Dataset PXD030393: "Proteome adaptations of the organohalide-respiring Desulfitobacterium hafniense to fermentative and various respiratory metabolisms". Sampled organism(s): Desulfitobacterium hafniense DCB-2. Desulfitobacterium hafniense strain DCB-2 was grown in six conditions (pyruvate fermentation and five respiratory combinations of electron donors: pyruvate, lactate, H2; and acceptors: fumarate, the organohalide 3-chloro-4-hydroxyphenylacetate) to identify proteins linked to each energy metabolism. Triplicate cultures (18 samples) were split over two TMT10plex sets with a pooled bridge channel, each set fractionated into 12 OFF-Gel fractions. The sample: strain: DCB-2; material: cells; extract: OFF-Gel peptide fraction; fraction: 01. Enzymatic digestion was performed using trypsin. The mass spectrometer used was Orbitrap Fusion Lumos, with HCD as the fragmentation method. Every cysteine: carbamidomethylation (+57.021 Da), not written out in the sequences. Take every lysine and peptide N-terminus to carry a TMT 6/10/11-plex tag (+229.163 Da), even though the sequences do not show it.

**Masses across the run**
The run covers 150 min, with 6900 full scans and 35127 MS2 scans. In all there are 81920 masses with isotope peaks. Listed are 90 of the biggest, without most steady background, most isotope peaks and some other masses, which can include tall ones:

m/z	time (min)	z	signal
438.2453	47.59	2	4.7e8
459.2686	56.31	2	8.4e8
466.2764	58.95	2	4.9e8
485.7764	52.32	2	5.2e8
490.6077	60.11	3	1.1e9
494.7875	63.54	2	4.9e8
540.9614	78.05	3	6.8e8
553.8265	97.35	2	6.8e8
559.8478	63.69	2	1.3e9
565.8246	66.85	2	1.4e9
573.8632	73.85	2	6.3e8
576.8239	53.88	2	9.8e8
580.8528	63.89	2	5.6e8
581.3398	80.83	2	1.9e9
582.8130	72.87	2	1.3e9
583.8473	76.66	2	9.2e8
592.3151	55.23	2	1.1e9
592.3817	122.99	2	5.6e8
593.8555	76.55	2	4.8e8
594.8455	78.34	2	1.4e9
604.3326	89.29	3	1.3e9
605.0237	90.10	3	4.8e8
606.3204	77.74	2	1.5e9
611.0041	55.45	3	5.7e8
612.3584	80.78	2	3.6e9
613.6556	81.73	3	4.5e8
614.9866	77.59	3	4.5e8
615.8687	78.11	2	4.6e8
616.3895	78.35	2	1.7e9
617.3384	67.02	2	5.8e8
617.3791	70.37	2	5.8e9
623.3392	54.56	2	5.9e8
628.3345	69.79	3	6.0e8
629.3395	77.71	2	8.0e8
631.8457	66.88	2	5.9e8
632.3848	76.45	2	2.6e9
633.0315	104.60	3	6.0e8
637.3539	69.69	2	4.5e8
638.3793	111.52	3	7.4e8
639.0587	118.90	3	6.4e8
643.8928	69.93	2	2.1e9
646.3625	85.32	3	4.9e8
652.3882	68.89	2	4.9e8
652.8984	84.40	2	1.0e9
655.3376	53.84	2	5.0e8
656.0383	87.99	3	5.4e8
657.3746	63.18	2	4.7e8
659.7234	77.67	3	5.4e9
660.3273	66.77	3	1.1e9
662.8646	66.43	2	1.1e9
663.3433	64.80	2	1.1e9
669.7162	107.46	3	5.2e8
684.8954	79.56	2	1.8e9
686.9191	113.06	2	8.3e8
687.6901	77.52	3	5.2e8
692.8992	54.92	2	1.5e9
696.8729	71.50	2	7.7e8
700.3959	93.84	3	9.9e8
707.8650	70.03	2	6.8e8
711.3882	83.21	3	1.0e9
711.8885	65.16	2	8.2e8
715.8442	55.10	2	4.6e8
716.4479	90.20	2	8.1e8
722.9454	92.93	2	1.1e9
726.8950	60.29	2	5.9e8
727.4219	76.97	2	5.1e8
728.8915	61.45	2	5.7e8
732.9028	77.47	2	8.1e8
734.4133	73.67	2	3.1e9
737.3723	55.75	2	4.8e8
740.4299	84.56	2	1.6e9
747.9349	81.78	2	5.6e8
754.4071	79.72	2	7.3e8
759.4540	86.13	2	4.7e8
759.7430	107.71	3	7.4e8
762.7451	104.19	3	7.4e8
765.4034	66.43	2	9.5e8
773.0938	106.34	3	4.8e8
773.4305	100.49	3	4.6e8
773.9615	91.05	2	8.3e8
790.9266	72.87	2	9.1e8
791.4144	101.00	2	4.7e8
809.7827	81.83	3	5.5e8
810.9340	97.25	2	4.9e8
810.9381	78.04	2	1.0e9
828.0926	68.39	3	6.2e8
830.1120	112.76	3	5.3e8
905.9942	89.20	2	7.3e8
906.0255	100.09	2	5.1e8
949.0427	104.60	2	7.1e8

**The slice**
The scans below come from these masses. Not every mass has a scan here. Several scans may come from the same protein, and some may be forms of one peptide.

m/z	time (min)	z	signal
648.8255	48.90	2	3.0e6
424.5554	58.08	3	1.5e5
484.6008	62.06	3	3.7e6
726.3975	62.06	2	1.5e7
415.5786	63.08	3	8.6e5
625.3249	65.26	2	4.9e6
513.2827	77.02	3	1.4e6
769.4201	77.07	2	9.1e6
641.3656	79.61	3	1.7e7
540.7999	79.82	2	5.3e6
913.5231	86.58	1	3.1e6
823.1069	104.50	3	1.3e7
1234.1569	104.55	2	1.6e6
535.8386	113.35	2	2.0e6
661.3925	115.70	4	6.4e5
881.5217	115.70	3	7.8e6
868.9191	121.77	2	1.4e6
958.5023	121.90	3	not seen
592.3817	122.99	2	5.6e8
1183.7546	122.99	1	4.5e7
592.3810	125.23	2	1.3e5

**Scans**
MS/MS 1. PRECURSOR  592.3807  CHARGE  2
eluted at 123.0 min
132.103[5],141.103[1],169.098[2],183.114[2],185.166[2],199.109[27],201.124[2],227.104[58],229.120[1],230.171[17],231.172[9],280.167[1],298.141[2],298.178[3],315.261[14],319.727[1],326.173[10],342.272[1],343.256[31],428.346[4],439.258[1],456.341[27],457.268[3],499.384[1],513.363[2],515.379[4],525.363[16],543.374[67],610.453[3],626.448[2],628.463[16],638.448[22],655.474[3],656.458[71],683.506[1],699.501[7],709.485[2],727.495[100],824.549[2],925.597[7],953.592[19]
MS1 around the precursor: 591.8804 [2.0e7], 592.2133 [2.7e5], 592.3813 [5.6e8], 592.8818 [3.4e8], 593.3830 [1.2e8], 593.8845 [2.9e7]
Putative peptide: IISLAPEVI (near certain)
Marked peaks:
y1	132.103
int(AP-CO)	141.103
int(AP)	169.098
int(IS-H2O)	183.114
int(PE-CO)	199.109
int(IS)	201.124
int(PE)	227.104
int(EV)	229.120
cleaved tag	230.171
y2	231.172
int(APE)	298.141
a1	315.261
int(PEV)	326.173
b1	343.256
a2	428.346
y4-H2O	439.258
b2	456.341
y4	457.268
a3	515.379
b3-H2O	525.363
b3	543.374
a4	628.463
b4-H2O	638.448
b4	656.458
a5	699.501
b5-H2O	709.485
b5	727.495
b6	824.549
a7	925.597
b7	953.592

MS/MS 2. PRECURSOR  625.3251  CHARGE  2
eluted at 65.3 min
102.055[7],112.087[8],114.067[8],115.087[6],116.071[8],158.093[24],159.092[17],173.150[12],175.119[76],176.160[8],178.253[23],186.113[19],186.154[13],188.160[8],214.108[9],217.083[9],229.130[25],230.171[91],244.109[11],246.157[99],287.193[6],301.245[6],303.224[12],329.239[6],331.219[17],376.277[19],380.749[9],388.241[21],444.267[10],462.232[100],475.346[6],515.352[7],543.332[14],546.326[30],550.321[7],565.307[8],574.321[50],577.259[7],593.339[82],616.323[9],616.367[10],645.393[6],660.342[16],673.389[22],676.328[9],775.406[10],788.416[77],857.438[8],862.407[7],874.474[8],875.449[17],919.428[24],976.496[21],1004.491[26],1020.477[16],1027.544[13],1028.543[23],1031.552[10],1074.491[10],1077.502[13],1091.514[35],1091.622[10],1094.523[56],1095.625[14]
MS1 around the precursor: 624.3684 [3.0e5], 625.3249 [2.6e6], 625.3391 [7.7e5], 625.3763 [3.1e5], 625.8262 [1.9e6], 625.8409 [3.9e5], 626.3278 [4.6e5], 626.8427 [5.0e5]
Putative peptide: TGWVDSEAR (near certain)
Marked peaks:
imm E	102.055
imm R-NH3	112.087
y1-NH3	158.093
imm W	159.092
y1	175.119
int(SE)	217.083
y2-NH3	229.130
cleaved tag	230.171
int(GW)	244.109
y2	246.157
a1	303.224
b1	331.219
b2	388.241
y4	462.232
a3	546.326
b3	574.321
y5	577.259
prec-H2O²⁺	616.323
a4	645.393
b4	673.389
y6	676.328
b5	788.416
b6-H2O	857.438
y7	862.407
b6	875.449
y8	919.428
a7	976.496
b7	1004.491

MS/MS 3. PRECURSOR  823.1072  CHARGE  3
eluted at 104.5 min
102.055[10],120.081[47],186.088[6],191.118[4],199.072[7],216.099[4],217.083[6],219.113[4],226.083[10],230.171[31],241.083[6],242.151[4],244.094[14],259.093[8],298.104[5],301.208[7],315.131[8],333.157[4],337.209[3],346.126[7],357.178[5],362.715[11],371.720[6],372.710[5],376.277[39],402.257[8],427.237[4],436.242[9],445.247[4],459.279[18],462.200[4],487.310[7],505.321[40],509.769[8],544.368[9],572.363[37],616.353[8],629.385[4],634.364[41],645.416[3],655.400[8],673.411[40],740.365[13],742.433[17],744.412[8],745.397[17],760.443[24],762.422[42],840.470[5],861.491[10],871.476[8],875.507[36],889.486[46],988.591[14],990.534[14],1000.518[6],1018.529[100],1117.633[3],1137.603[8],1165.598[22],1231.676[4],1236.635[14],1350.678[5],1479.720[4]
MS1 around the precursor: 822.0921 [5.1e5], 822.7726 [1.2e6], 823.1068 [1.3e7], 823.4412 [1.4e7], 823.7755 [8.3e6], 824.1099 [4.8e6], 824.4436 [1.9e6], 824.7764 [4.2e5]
Putative peptide: ATGLTSEEFANELLQEEK (near certain)
Marked peaks:
imm E	102.055
imm F	120.081
int(AN)	186.088
int(FA-CO)	191.118
int(SE-H2O)	199.072
int(NE-CO)	216.099
int(SE)	217.083
int(FA)	219.113
int(NE-H2O)	226.083
cleaved tag	230.171
int(EE-H2O)	241.083
int(LQ)	242.151
int(NE)	244.094
int(EE)	259.093
b1	301.208
int(ANE)	315.131
int(FAN)	333.157
int(SEE)	346.126
int(NEL)	357.178
y4-H2O²⁺	372.710
y1	376.277
b2	402.257
b3	459.279
int(EFAN)	462.200
y2-H2O	487.310
y2	505.321
a4	544.368
b4	572.363
y3-H2O	616.353
y3	634.364
a5	645.416
b5-H2O	655.400
b5	673.411
b6-H2O	742.433
y4-H2O	744.412
y4-NH3	745.397
b6	760.443
y4	762.422
a7	861.491
b7-H2O	871.476
y5	875.507
b7	889.486
y6	988.591
a8	990.534
b8-H2O	1000.518
b8	1018.529
y7	1117.633
a9	1137.603
b9	1165.598
y8	1231.676
b10	1236.635
b11	1350.678
b12	1479.720

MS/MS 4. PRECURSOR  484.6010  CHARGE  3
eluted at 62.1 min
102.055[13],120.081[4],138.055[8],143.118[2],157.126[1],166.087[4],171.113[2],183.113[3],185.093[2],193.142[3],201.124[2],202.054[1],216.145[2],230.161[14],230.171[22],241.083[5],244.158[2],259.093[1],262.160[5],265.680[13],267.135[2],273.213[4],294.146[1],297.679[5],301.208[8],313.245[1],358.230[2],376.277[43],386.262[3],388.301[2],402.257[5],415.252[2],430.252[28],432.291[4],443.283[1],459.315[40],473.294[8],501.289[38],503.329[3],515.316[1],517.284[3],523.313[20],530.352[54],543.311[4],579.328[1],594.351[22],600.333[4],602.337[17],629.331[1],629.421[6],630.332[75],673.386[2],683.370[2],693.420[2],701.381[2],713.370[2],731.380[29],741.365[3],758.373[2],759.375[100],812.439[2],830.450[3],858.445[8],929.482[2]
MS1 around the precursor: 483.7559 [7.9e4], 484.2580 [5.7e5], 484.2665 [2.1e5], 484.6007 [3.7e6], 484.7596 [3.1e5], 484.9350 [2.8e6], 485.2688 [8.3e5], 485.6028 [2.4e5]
Putative peptide: AEAEEVAM[+15.9949]K (near certain)
Marked peaks:
imm E	102.055
int(VA-CO)	143.118
int(VA)	171.113
y2-CH4SO²⁺	230.161
cleaved tag	230.171
int(EE-H2O)	241.083
int(EE)	259.093
y2²⁺	262.160
y3-CH4SO²⁺	265.680
a1	273.213
y3²⁺	297.679
b1	301.208
y1	376.277
a2	402.257
b2	430.252
y2-CH4SO	459.315
a3	473.294
b3	501.289
y2	523.313
y3-CH4SO	530.352
y3	594.351
a4	602.337
y4-CH4SO	629.421
b4	630.332
y4	693.420
a5	731.380
b5-H2O	741.365
b5	759.375
a6	830.450
b6	858.445
b7	929.482

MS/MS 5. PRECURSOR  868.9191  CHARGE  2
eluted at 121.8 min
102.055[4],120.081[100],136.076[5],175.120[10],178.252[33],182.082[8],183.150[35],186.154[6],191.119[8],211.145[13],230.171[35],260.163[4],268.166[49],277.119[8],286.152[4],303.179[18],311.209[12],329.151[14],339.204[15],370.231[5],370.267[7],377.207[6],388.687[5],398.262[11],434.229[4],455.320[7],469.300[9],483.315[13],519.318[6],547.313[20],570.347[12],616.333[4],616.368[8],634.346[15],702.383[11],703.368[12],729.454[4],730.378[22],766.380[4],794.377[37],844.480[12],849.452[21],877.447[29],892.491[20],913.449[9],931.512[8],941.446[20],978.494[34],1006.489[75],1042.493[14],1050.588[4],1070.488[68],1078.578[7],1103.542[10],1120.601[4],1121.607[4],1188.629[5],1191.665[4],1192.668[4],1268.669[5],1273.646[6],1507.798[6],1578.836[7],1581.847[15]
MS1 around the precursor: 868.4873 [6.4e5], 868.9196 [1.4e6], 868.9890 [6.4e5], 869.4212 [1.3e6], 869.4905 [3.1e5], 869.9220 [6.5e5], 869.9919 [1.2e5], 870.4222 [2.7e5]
Putative peptide: M[+15.9949]GLSCFEPLGAFY (near certain)
Marked peaks:
imm E	102.055
imm F	120.081
imm Y	136.076
y1	182.082
cleaved tag	230.171
int(PLG)	268.166
y2	329.151
int(PLGA)	339.204
b2-CH4SO	370.231
b1	377.207
b2	434.229
b3-CH4SO	483.315
a3	519.318
b3	547.313
b4-CH4SO	570.347
b4-H2O	616.333
b4	634.346
b5-CH4SO	730.378
a5	766.380
b5	794.377
b6-CH4SO	877.447
a6	913.449
b6	941.446
b7-CH4SO	1006.489
a7	1042.493
b7	1070.488
b8-CH4SO	1103.542
b10-CH4SO	1273.646

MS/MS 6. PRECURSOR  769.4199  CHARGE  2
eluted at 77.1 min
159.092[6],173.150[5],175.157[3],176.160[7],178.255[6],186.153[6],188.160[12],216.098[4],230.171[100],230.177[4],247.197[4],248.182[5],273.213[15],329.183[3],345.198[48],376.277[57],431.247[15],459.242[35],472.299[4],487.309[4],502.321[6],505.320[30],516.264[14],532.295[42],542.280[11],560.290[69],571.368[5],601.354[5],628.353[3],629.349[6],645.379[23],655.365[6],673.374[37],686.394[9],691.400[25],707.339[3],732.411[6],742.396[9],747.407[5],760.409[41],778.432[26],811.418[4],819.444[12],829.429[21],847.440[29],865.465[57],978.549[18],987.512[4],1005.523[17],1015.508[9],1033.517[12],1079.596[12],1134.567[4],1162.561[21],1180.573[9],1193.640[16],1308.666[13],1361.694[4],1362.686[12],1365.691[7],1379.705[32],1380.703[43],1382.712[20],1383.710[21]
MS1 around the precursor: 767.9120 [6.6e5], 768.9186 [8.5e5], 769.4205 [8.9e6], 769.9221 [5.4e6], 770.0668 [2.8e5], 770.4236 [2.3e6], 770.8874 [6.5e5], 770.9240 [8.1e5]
Putative peptide: DNTISSWEK (near certain)
Marked peaks:
imm W	159.092
int(NT)	216.098
cleaved tag	230.171
int(NTI)	329.183
b1	345.198
y1	376.277
a2	431.247
b2	459.242
y2-H2O	487.309
y2	505.320
a3	532.295
b3-H2O	542.280
b3	560.290
a4	645.379
b4-H2O	655.365
b4	673.374
y3	691.400
a5	732.411
b5-H2O	742.396
b5	760.409
y4	778.432
a6	819.444
b6-H2O	829.429
b6	847.440
y5	865.465
y6	978.549
a7	1005.523
b7-H2O	1015.508
b7	1033.517
y7	1079.596
a8	1134.567
b8	1162.561
y8	1193.640

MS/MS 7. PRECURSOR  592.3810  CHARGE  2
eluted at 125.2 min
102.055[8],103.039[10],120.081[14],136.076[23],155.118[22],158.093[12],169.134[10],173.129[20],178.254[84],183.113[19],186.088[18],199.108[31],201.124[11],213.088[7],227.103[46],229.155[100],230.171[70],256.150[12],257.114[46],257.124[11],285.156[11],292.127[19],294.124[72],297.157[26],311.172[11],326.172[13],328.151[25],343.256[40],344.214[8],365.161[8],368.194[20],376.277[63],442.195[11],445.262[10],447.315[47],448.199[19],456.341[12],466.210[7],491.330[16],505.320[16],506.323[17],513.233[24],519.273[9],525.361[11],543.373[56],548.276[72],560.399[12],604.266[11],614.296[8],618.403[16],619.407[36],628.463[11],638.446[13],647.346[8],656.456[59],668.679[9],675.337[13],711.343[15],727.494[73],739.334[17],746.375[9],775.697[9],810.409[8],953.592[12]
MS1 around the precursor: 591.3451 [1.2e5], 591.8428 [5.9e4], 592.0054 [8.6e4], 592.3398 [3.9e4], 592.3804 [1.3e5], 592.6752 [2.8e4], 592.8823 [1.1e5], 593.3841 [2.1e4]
The same precursor as scan 1, but 2 min later. Recurring here: that scan's b1, b2, b3, b4, b5 and b7.
Putative peptide: IISLAPEVI (very likely)
Marked peaks:
imm E	102.055
cleaved tag	230.171
b1	343.256
b2	456.341
b3-H2O	525.361
b3	543.373
a4	628.463
b4-H2O	638.446
b4	656.456
b5	727.494
b7	953.592

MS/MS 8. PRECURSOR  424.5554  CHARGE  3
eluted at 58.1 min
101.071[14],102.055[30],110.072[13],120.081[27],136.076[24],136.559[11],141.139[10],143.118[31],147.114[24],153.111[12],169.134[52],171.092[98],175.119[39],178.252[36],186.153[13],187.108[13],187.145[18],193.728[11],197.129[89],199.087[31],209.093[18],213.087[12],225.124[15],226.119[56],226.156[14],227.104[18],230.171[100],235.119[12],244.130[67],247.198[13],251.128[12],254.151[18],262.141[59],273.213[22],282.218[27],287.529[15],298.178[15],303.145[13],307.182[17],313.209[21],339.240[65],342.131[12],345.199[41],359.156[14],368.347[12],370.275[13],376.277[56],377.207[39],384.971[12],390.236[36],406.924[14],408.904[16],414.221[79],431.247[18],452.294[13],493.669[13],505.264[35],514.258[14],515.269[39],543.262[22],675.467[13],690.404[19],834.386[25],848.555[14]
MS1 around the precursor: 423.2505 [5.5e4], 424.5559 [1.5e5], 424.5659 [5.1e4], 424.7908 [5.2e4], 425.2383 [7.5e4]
Putative peptide: not identified

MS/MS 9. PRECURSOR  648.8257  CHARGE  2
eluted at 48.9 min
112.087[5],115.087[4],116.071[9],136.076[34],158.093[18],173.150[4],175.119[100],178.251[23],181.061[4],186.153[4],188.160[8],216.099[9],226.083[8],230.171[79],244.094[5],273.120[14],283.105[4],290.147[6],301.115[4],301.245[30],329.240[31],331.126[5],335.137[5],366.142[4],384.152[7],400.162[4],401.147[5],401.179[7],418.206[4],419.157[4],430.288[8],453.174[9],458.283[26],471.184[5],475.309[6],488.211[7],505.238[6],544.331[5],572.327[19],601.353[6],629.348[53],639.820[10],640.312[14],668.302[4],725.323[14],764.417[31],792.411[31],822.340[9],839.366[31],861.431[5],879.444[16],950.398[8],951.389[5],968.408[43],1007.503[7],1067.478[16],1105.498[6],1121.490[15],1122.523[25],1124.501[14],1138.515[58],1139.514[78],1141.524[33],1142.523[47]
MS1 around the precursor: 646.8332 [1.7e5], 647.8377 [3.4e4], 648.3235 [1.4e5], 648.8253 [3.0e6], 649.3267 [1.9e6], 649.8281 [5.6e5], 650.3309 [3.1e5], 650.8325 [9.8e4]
Putative peptide: VENGYSQDR (near certain)
Marked peaks:
imm R-NH3	112.087
imm Y	136.076
y1-NH3	158.093
y1	175.119
int(SQ)	216.099
int(EN-H2O)	226.083
cleaved tag	230.171
int(EN)	244.094
y2-NH3	273.120
int(ENG-H2O)	283.105
y2	290.147
int(ENG)	301.115
a1	301.245
b1	329.240
int(SQD)	331.126
int(NGY)	335.137
y3-NH3	401.179
y3	418.206
a2	430.288
b2	458.283
y4-NH3	488.211
y4	505.238
a3	544.331
b3	572.327
a4	601.353
b4	629.348
prec-H2O²⁺	639.820
prec-NH3²⁺	640.312
y5	668.302
y6	725.323
a5	764.417
b5	792.411
y7-NH3	822.340
y7	839.366
b6-H2O	861.431
b6	879.444
y8-H2O	950.398
y8-NH3	951.389
y8	968.408
b7	1007.503
b8-NH3	1105.498
b8	1122.523

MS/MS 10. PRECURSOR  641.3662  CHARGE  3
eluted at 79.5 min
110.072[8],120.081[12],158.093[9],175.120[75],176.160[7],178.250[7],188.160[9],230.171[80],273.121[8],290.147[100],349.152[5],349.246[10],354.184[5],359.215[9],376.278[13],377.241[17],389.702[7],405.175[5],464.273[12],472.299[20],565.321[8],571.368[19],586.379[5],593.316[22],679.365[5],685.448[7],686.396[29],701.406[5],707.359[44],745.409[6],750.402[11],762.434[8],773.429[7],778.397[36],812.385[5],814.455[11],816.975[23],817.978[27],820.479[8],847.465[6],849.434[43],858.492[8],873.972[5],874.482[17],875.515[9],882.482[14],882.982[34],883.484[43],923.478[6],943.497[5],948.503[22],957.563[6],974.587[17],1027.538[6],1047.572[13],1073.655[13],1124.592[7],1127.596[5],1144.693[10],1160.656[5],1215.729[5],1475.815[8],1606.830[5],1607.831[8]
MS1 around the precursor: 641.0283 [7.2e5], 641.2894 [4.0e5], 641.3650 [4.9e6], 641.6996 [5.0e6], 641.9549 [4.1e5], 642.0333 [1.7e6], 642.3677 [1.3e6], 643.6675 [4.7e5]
Putative peptide: FSENAAVVIKDDR (near certain)
Marked peaks:
imm F	120.081
y1-NH3	158.093
y1	175.120
cleaved tag	230.171
y2-NH3	273.121
y2	290.147
a1	349.246
b1	377.241
y3	405.175
b2	464.273
a3	565.321
int(IKD)	586.379
b3	593.316
a4	679.365
int(VIKD)	685.448
int(IKDD)	701.406
b4	707.359
y4-NH3	745.409
a5	750.402
y4	762.434
y12²⁺	773.429
b5	778.397
b11²⁺	816.975
b6	849.434
y5-NH3	858.492
b12²⁺	874.482
y5	875.515
b7	948.503
y6-NH3	957.563
y6	974.587
b8	1047.572
y7	1073.655
y8	1144.693
b9	1160.656
y9	1215.729

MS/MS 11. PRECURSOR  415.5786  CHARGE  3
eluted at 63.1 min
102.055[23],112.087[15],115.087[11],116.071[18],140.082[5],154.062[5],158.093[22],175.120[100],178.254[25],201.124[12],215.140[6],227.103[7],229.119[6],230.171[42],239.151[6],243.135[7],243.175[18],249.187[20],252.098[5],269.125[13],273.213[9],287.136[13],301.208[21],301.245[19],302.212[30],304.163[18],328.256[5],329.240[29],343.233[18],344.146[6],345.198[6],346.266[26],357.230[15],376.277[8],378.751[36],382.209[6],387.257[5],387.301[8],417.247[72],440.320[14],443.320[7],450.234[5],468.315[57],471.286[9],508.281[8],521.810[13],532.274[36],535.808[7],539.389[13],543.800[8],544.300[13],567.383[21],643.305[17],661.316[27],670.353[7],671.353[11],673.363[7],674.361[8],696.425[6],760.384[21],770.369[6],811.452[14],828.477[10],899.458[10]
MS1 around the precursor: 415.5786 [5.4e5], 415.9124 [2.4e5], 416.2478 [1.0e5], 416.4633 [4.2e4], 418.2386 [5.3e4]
Putative peptide: VRVEDLER (near certain)
Marked peaks:
imm E	102.055
imm R-NH3	112.087
y1-NH3	158.093
y1	175.120
int(VE-CO)	201.124
int(LE-CO)	215.140
int(VE)	229.119
cleaved tag	230.171
int(LE)	243.135
b2²⁺	243.175
y2-NH3	287.136
a1	301.245
y2	304.163
b1	329.240
int(VED)	344.146
b4²⁺	357.230
y3	417.247
y7-NH3²⁺	450.234
b2-NH3	468.315
b6²⁺	471.286
y4	532.274
b7²⁺	535.808
b3-NH3	567.383
y5-H2O	643.305
y5	661.316
b4-NH3	696.425
y6	760.384
b5-NH3	811.452
b5	828.477
y7-NH3	899.458

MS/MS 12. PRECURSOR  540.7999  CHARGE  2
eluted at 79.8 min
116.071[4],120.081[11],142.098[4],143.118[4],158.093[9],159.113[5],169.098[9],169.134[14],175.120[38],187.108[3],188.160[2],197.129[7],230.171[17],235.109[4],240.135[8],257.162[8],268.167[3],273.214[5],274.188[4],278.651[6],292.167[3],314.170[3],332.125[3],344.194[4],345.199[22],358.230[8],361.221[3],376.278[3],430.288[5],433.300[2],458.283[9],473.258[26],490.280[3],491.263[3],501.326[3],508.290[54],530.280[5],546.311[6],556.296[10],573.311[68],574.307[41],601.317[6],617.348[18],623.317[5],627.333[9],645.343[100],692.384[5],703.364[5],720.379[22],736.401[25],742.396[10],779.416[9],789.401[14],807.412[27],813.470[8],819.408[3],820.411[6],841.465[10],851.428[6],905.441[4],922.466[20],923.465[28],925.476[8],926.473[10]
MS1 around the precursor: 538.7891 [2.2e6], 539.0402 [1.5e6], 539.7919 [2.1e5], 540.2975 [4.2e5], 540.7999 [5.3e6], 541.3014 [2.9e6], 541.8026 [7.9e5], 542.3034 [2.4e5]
Putative peptide: DIDFSVR (near certain)
Marked peaks:
imm F	120.081
y1-NH3	158.093
int(SV-CO)	159.113
int(SV-H2O)	169.098
y1	175.120
int(SV)	187.108
cleaved tag	230.171
int(FS)	235.109
y2-NH3	257.162
y2	274.188
y3-NH3	344.194
b1	345.199
y3	361.221
a2	430.288
b2	458.283
y4-H2O	490.280
y4-NH3	491.263
y4	508.290
b3	573.311
y5	623.317
a4	692.384
b4	720.379
y6	736.401
a5	779.416
b5-H2O	789.401
b5	807.412

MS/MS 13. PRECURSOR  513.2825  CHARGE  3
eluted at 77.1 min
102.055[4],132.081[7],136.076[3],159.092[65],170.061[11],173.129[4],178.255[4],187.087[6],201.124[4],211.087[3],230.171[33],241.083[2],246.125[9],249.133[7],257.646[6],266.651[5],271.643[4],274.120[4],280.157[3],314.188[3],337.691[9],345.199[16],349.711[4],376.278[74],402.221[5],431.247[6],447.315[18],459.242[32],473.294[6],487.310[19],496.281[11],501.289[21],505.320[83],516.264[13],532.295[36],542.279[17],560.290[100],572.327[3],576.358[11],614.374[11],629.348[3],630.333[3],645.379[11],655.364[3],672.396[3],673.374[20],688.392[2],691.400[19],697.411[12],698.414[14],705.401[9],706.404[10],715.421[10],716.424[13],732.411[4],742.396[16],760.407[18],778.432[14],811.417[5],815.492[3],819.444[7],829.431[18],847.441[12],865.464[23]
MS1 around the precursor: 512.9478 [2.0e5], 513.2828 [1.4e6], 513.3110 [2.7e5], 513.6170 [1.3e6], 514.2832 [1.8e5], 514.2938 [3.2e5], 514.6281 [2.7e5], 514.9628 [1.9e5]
The same neutral mass as scan 6, in a different charge state and at about the same time. Shared peaks include scan 6's b4, b5, b6, y1, y2, y3, y4 and y5.
Putative peptide: DNTISSWEK (near certain)
Marked peaks:
imm E	102.055
imm W	159.092
int(IS-CO)	173.129
int(IS)	201.124
cleaved tag	230.171
int(SW-CO)	246.125
int(SW)	274.120
y3-NH3²⁺	337.691
b1	345.199
y1	376.278
a2	431.247
b2	459.242
y2-H2O	487.310
y2	505.320
a3	532.295
b3-H2O	542.279
b3	560.290
a4	645.379
b4-H2O	655.364
b4	673.374
y3	691.400
a5	732.411
b5-H2O	742.396
b5	760.407
y4	778.432
a6	819.444
b6-H2O	829.431
b6	847.441
y5	865.464

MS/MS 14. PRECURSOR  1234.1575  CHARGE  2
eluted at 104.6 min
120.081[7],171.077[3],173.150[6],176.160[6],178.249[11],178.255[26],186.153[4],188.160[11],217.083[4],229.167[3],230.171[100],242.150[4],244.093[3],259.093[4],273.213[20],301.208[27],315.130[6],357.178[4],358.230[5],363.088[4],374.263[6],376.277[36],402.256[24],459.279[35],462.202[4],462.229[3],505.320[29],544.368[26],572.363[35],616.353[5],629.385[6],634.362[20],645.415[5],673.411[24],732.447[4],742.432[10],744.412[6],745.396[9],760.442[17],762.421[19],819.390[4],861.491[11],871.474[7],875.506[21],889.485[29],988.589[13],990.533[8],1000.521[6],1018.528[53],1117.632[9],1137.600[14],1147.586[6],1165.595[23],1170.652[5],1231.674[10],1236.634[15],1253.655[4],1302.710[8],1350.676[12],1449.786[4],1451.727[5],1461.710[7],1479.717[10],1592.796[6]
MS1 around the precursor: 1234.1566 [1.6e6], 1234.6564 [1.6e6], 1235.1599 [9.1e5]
Same neutral mass as scan 3, in a different charge state and at about the same time. Shared peaks include that scan's y1, y2, y3, y4, y5, y6, y7 and y8.
Putative peptide: ATGLTSEEFANELLQEEK (near certain)
Marked peaks:
imm F	120.081
int(SE)	217.083
cleaved tag	230.171
int(LQ)	242.150
int(NE)	244.093
int(EE)	259.093
a1	273.213
b1	301.208
int(ANE)	315.130
int(NEL)	357.178
a2	374.263
y1	376.277
b2	402.256
b3	459.279
int(EFAN)	462.202
y2	505.320
a4	544.368
b4	572.363
y3-H2O	616.353
y3	634.362
a5	645.415
b5	673.411
a6	732.447
b6-H2O	742.432
y4-H2O	744.412
y4-NH3	745.396
b6	760.442
y4	762.421
a7	861.491
b7-H2O	871.474
y5	875.506
b7	889.485
y6	988.589
a8	990.533
b8-H2O	1000.521
b8	1018.528
y7	1117.632
a9	1137.600
b9-H2O	1147.586
b9	1165.595
y8	1231.674
b10	1236.634
y9	1302.710
b11	1350.676
y10	1449.786
a12	1451.727
b12-H2O	1461.710
b12	1479.717
b13	1592.796

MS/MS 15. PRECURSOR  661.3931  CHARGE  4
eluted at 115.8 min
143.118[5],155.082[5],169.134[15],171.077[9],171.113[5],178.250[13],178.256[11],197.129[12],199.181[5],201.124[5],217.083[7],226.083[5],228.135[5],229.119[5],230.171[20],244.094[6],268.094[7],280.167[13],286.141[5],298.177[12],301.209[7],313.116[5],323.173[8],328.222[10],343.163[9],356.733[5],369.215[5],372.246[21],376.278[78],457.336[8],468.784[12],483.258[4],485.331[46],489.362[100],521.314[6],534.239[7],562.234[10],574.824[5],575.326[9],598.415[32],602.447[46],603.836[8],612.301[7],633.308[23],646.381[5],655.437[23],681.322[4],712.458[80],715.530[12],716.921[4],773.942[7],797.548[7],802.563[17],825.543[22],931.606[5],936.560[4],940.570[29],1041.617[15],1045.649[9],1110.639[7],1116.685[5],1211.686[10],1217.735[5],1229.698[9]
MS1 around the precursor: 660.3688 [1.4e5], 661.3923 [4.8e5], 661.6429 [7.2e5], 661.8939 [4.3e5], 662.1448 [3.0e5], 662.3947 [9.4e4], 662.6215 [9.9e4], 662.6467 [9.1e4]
Putative peptide: AAILGGLDTSTPVTANESLILK (near certain)
Marked peaks:
int(LG-CO)	143.118
int(PV-CO)	169.134
int(LG)	171.113
int(PV)	197.129
int(VT)	201.124
int(DT)	217.083
int(NE-H2O)	226.083
int(LGG)	228.135
int(LD)	229.119
cleaved tag	230.171
int(NE)	244.094
int(TPV-H2O)	280.167
int(GLD)	286.141
int(TPV)	298.177
b1	301.209
int(GGLD)	343.163
int(PVTA)	369.215
b2	372.246
y1	376.278
a3	457.336
int(PVTAN)	483.258
b3	485.331
y2	489.362
b4	598.415
y3	602.447
int(PVTANE)	612.301
b5	655.437
b6	712.458
y4	715.530
a7	797.548
y5	802.563
b7	825.543
y6	931.606
b8	940.570
b9	1041.617
y7	1045.649
b10-H2O	1110.639
y8	1116.685
b11-H2O	1211.686
y9	1217.735
b11	1229.698

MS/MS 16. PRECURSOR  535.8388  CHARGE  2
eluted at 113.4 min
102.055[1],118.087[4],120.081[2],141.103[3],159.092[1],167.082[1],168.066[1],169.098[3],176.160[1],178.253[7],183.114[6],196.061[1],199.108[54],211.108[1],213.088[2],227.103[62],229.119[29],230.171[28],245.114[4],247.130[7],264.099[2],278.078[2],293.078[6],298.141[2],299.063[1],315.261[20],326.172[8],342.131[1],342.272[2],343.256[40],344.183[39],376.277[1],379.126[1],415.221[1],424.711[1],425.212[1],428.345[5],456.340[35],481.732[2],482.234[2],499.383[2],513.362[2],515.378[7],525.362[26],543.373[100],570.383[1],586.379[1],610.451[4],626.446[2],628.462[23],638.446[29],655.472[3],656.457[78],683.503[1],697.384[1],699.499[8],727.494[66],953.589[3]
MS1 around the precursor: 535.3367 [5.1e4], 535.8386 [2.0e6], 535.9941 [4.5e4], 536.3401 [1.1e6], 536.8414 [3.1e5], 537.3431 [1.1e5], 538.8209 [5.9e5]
Against scan 1, the neutral mass is about 113.08 Da lighter. Shared peaks include scan 1's b1, b2, b3, b4, b5 and b7. Shifted by that mass: scan 1's y2 to 118.087 (y1 here), y4 to 344.183 (y3 here).
Putative peptide: IISLAPEV (near certain)
Marked peaks:
imm E	102.055
y1	118.087
int(AP-CO)	141.103
int(AP)	169.098
int(PE-CO)	199.108
int(PE)	227.103
y2-H2O	229.119
cleaved tag	230.171
y2	247.130
int(APE)	298.141
a1	315.261
y3-H2O	326.172
b1	343.256
y3	344.183
y4	415.221
a2	428.345
b2	456.340
a3	515.378
b3-H2O	525.362
b3	543.373
a4	628.462
b4-H2O	638.446
b4	656.457
a5	699.499
b5	727.494
b7	953.589

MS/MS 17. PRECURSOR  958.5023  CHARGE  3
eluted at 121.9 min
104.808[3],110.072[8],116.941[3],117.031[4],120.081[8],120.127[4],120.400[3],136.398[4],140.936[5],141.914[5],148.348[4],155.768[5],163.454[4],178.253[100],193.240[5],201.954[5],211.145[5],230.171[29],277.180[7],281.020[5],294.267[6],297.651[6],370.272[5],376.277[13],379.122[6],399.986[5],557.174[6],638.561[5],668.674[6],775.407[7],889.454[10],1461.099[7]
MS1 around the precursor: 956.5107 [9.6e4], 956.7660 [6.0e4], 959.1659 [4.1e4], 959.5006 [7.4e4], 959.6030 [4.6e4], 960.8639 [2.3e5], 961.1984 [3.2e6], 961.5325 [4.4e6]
Putative peptide: no peptide assigned

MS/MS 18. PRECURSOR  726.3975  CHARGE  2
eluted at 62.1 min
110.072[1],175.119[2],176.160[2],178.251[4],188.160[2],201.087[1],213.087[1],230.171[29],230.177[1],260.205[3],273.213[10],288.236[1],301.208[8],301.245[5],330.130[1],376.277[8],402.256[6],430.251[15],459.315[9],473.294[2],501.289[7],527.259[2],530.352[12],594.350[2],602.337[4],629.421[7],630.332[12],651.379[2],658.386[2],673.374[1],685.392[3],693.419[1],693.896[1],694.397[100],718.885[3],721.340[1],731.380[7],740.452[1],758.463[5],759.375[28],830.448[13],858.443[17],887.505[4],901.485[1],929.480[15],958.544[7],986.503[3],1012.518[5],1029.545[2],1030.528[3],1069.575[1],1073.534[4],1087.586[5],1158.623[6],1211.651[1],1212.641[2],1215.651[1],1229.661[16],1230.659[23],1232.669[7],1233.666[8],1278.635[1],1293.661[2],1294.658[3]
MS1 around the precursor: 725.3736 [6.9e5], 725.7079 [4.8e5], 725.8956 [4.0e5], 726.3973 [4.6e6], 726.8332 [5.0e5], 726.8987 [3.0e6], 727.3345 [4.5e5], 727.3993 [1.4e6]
Same neutral mass as scan 4, in a different charge state and at about the same time. Recurring here: that scan's b3, b4, b5, b6, b7, y1, y3 and y4.
Putative peptide: AEAEEVAM[+15.9949]K (near certain)
Marked peaks:
cleaved tag	230.171
a1	273.213
b1	301.208
int(EAE)	330.130
y1	376.277
a2	402.256
b2	430.251
y2-CH4SO	459.315
a3	473.294
b3	501.289
y3-CH4SO	530.352
y3	594.350
a4	602.337
y4-CH4SO	629.421
b4	630.332
y4	693.419
prec-CH4SO²⁺	694.397
a5	731.380
y5-CH4SO	758.463
b5	759.375
a6	830.448
b6	858.443
y6-CH4SO	887.505
a7	901.485
b7	929.480
y7-CH4SO	958.544
b8-CH4SO	1012.518
y8-CH4SO	1087.586

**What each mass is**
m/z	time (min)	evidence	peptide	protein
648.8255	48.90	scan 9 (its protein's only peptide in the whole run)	VENGYSQDR	Transcriptional regulator, XRE family (B8G0P1) (rests on one peptide)
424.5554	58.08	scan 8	unknown	-
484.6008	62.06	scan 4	AEAEEVAM[+15.9949]K	ABC transporter related (B8FT95)
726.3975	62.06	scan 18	AEAEEVAM[+15.9949]K	ABC transporter related (B8FT95)
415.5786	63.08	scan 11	VRVEDLER	Aminotransferase (B8FTJ7)
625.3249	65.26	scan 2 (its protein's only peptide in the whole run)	TGWVDSEAR	Succinate dehydrogenase (B8FWV1) (rests on one peptide)
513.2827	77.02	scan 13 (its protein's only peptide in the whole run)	DNTISSWEK	Transcriptional regulator, XRE family (B8FNT8) (rests on one peptide)
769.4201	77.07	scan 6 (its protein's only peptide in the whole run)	DNTISSWEK	Transcriptional regulator, XRE family (B8FNT8) (rests on one peptide)
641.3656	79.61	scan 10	FSENAAVVIKDDR	rplN
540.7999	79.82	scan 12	DIDFSVR	ABC transporter related (B8FT95)
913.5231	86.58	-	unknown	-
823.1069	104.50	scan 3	ATGLTSEEFANELLQEEK	Aminotransferase (B8FTJ7)
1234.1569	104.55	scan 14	ATGLTSEEFANELLQEEK	Aminotransferase (B8FTJ7)
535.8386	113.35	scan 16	IISLAPEV	rplN
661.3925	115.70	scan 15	AAILGGLDTSTPVTANESLILK	Spore germination protein-like protein (B8FTY3)
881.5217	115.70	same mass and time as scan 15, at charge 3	AAILGGLDTSTPVTANESLILK	Spore germination protein-like protein (B8FTY3)
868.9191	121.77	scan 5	M[+15.9949]GLSCFEPLGAFY	Aminotransferase (B8FTJ7)
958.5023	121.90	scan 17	unknown	-
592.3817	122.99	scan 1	IISLAPEVI	rplN
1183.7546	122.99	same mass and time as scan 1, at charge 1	IISLAPEVI	rplN
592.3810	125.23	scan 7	IISLAPEVI	rplN

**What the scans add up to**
- Scans 1, 7, 10 and 16: 3 peptides of Large ribosomal subunit protein uL14 (rplN, B8G1X6). These scans cover residues 79-91 and 114-122 of its 122 residues.
- Scans 3, 5, 11 and 14: 3 peptides of Aminotransferase (Dhaf_2403, B8FTJ7). These scans cover residues 150-157, 307-319 and 326-343 of its 387 residues.
- Scans 4, 12 and 18: 2 peptides of ABC transporter related (Dhaf_2298, B8FT95). These scans cover residues 22-28 and 114-122 of its 247 residues.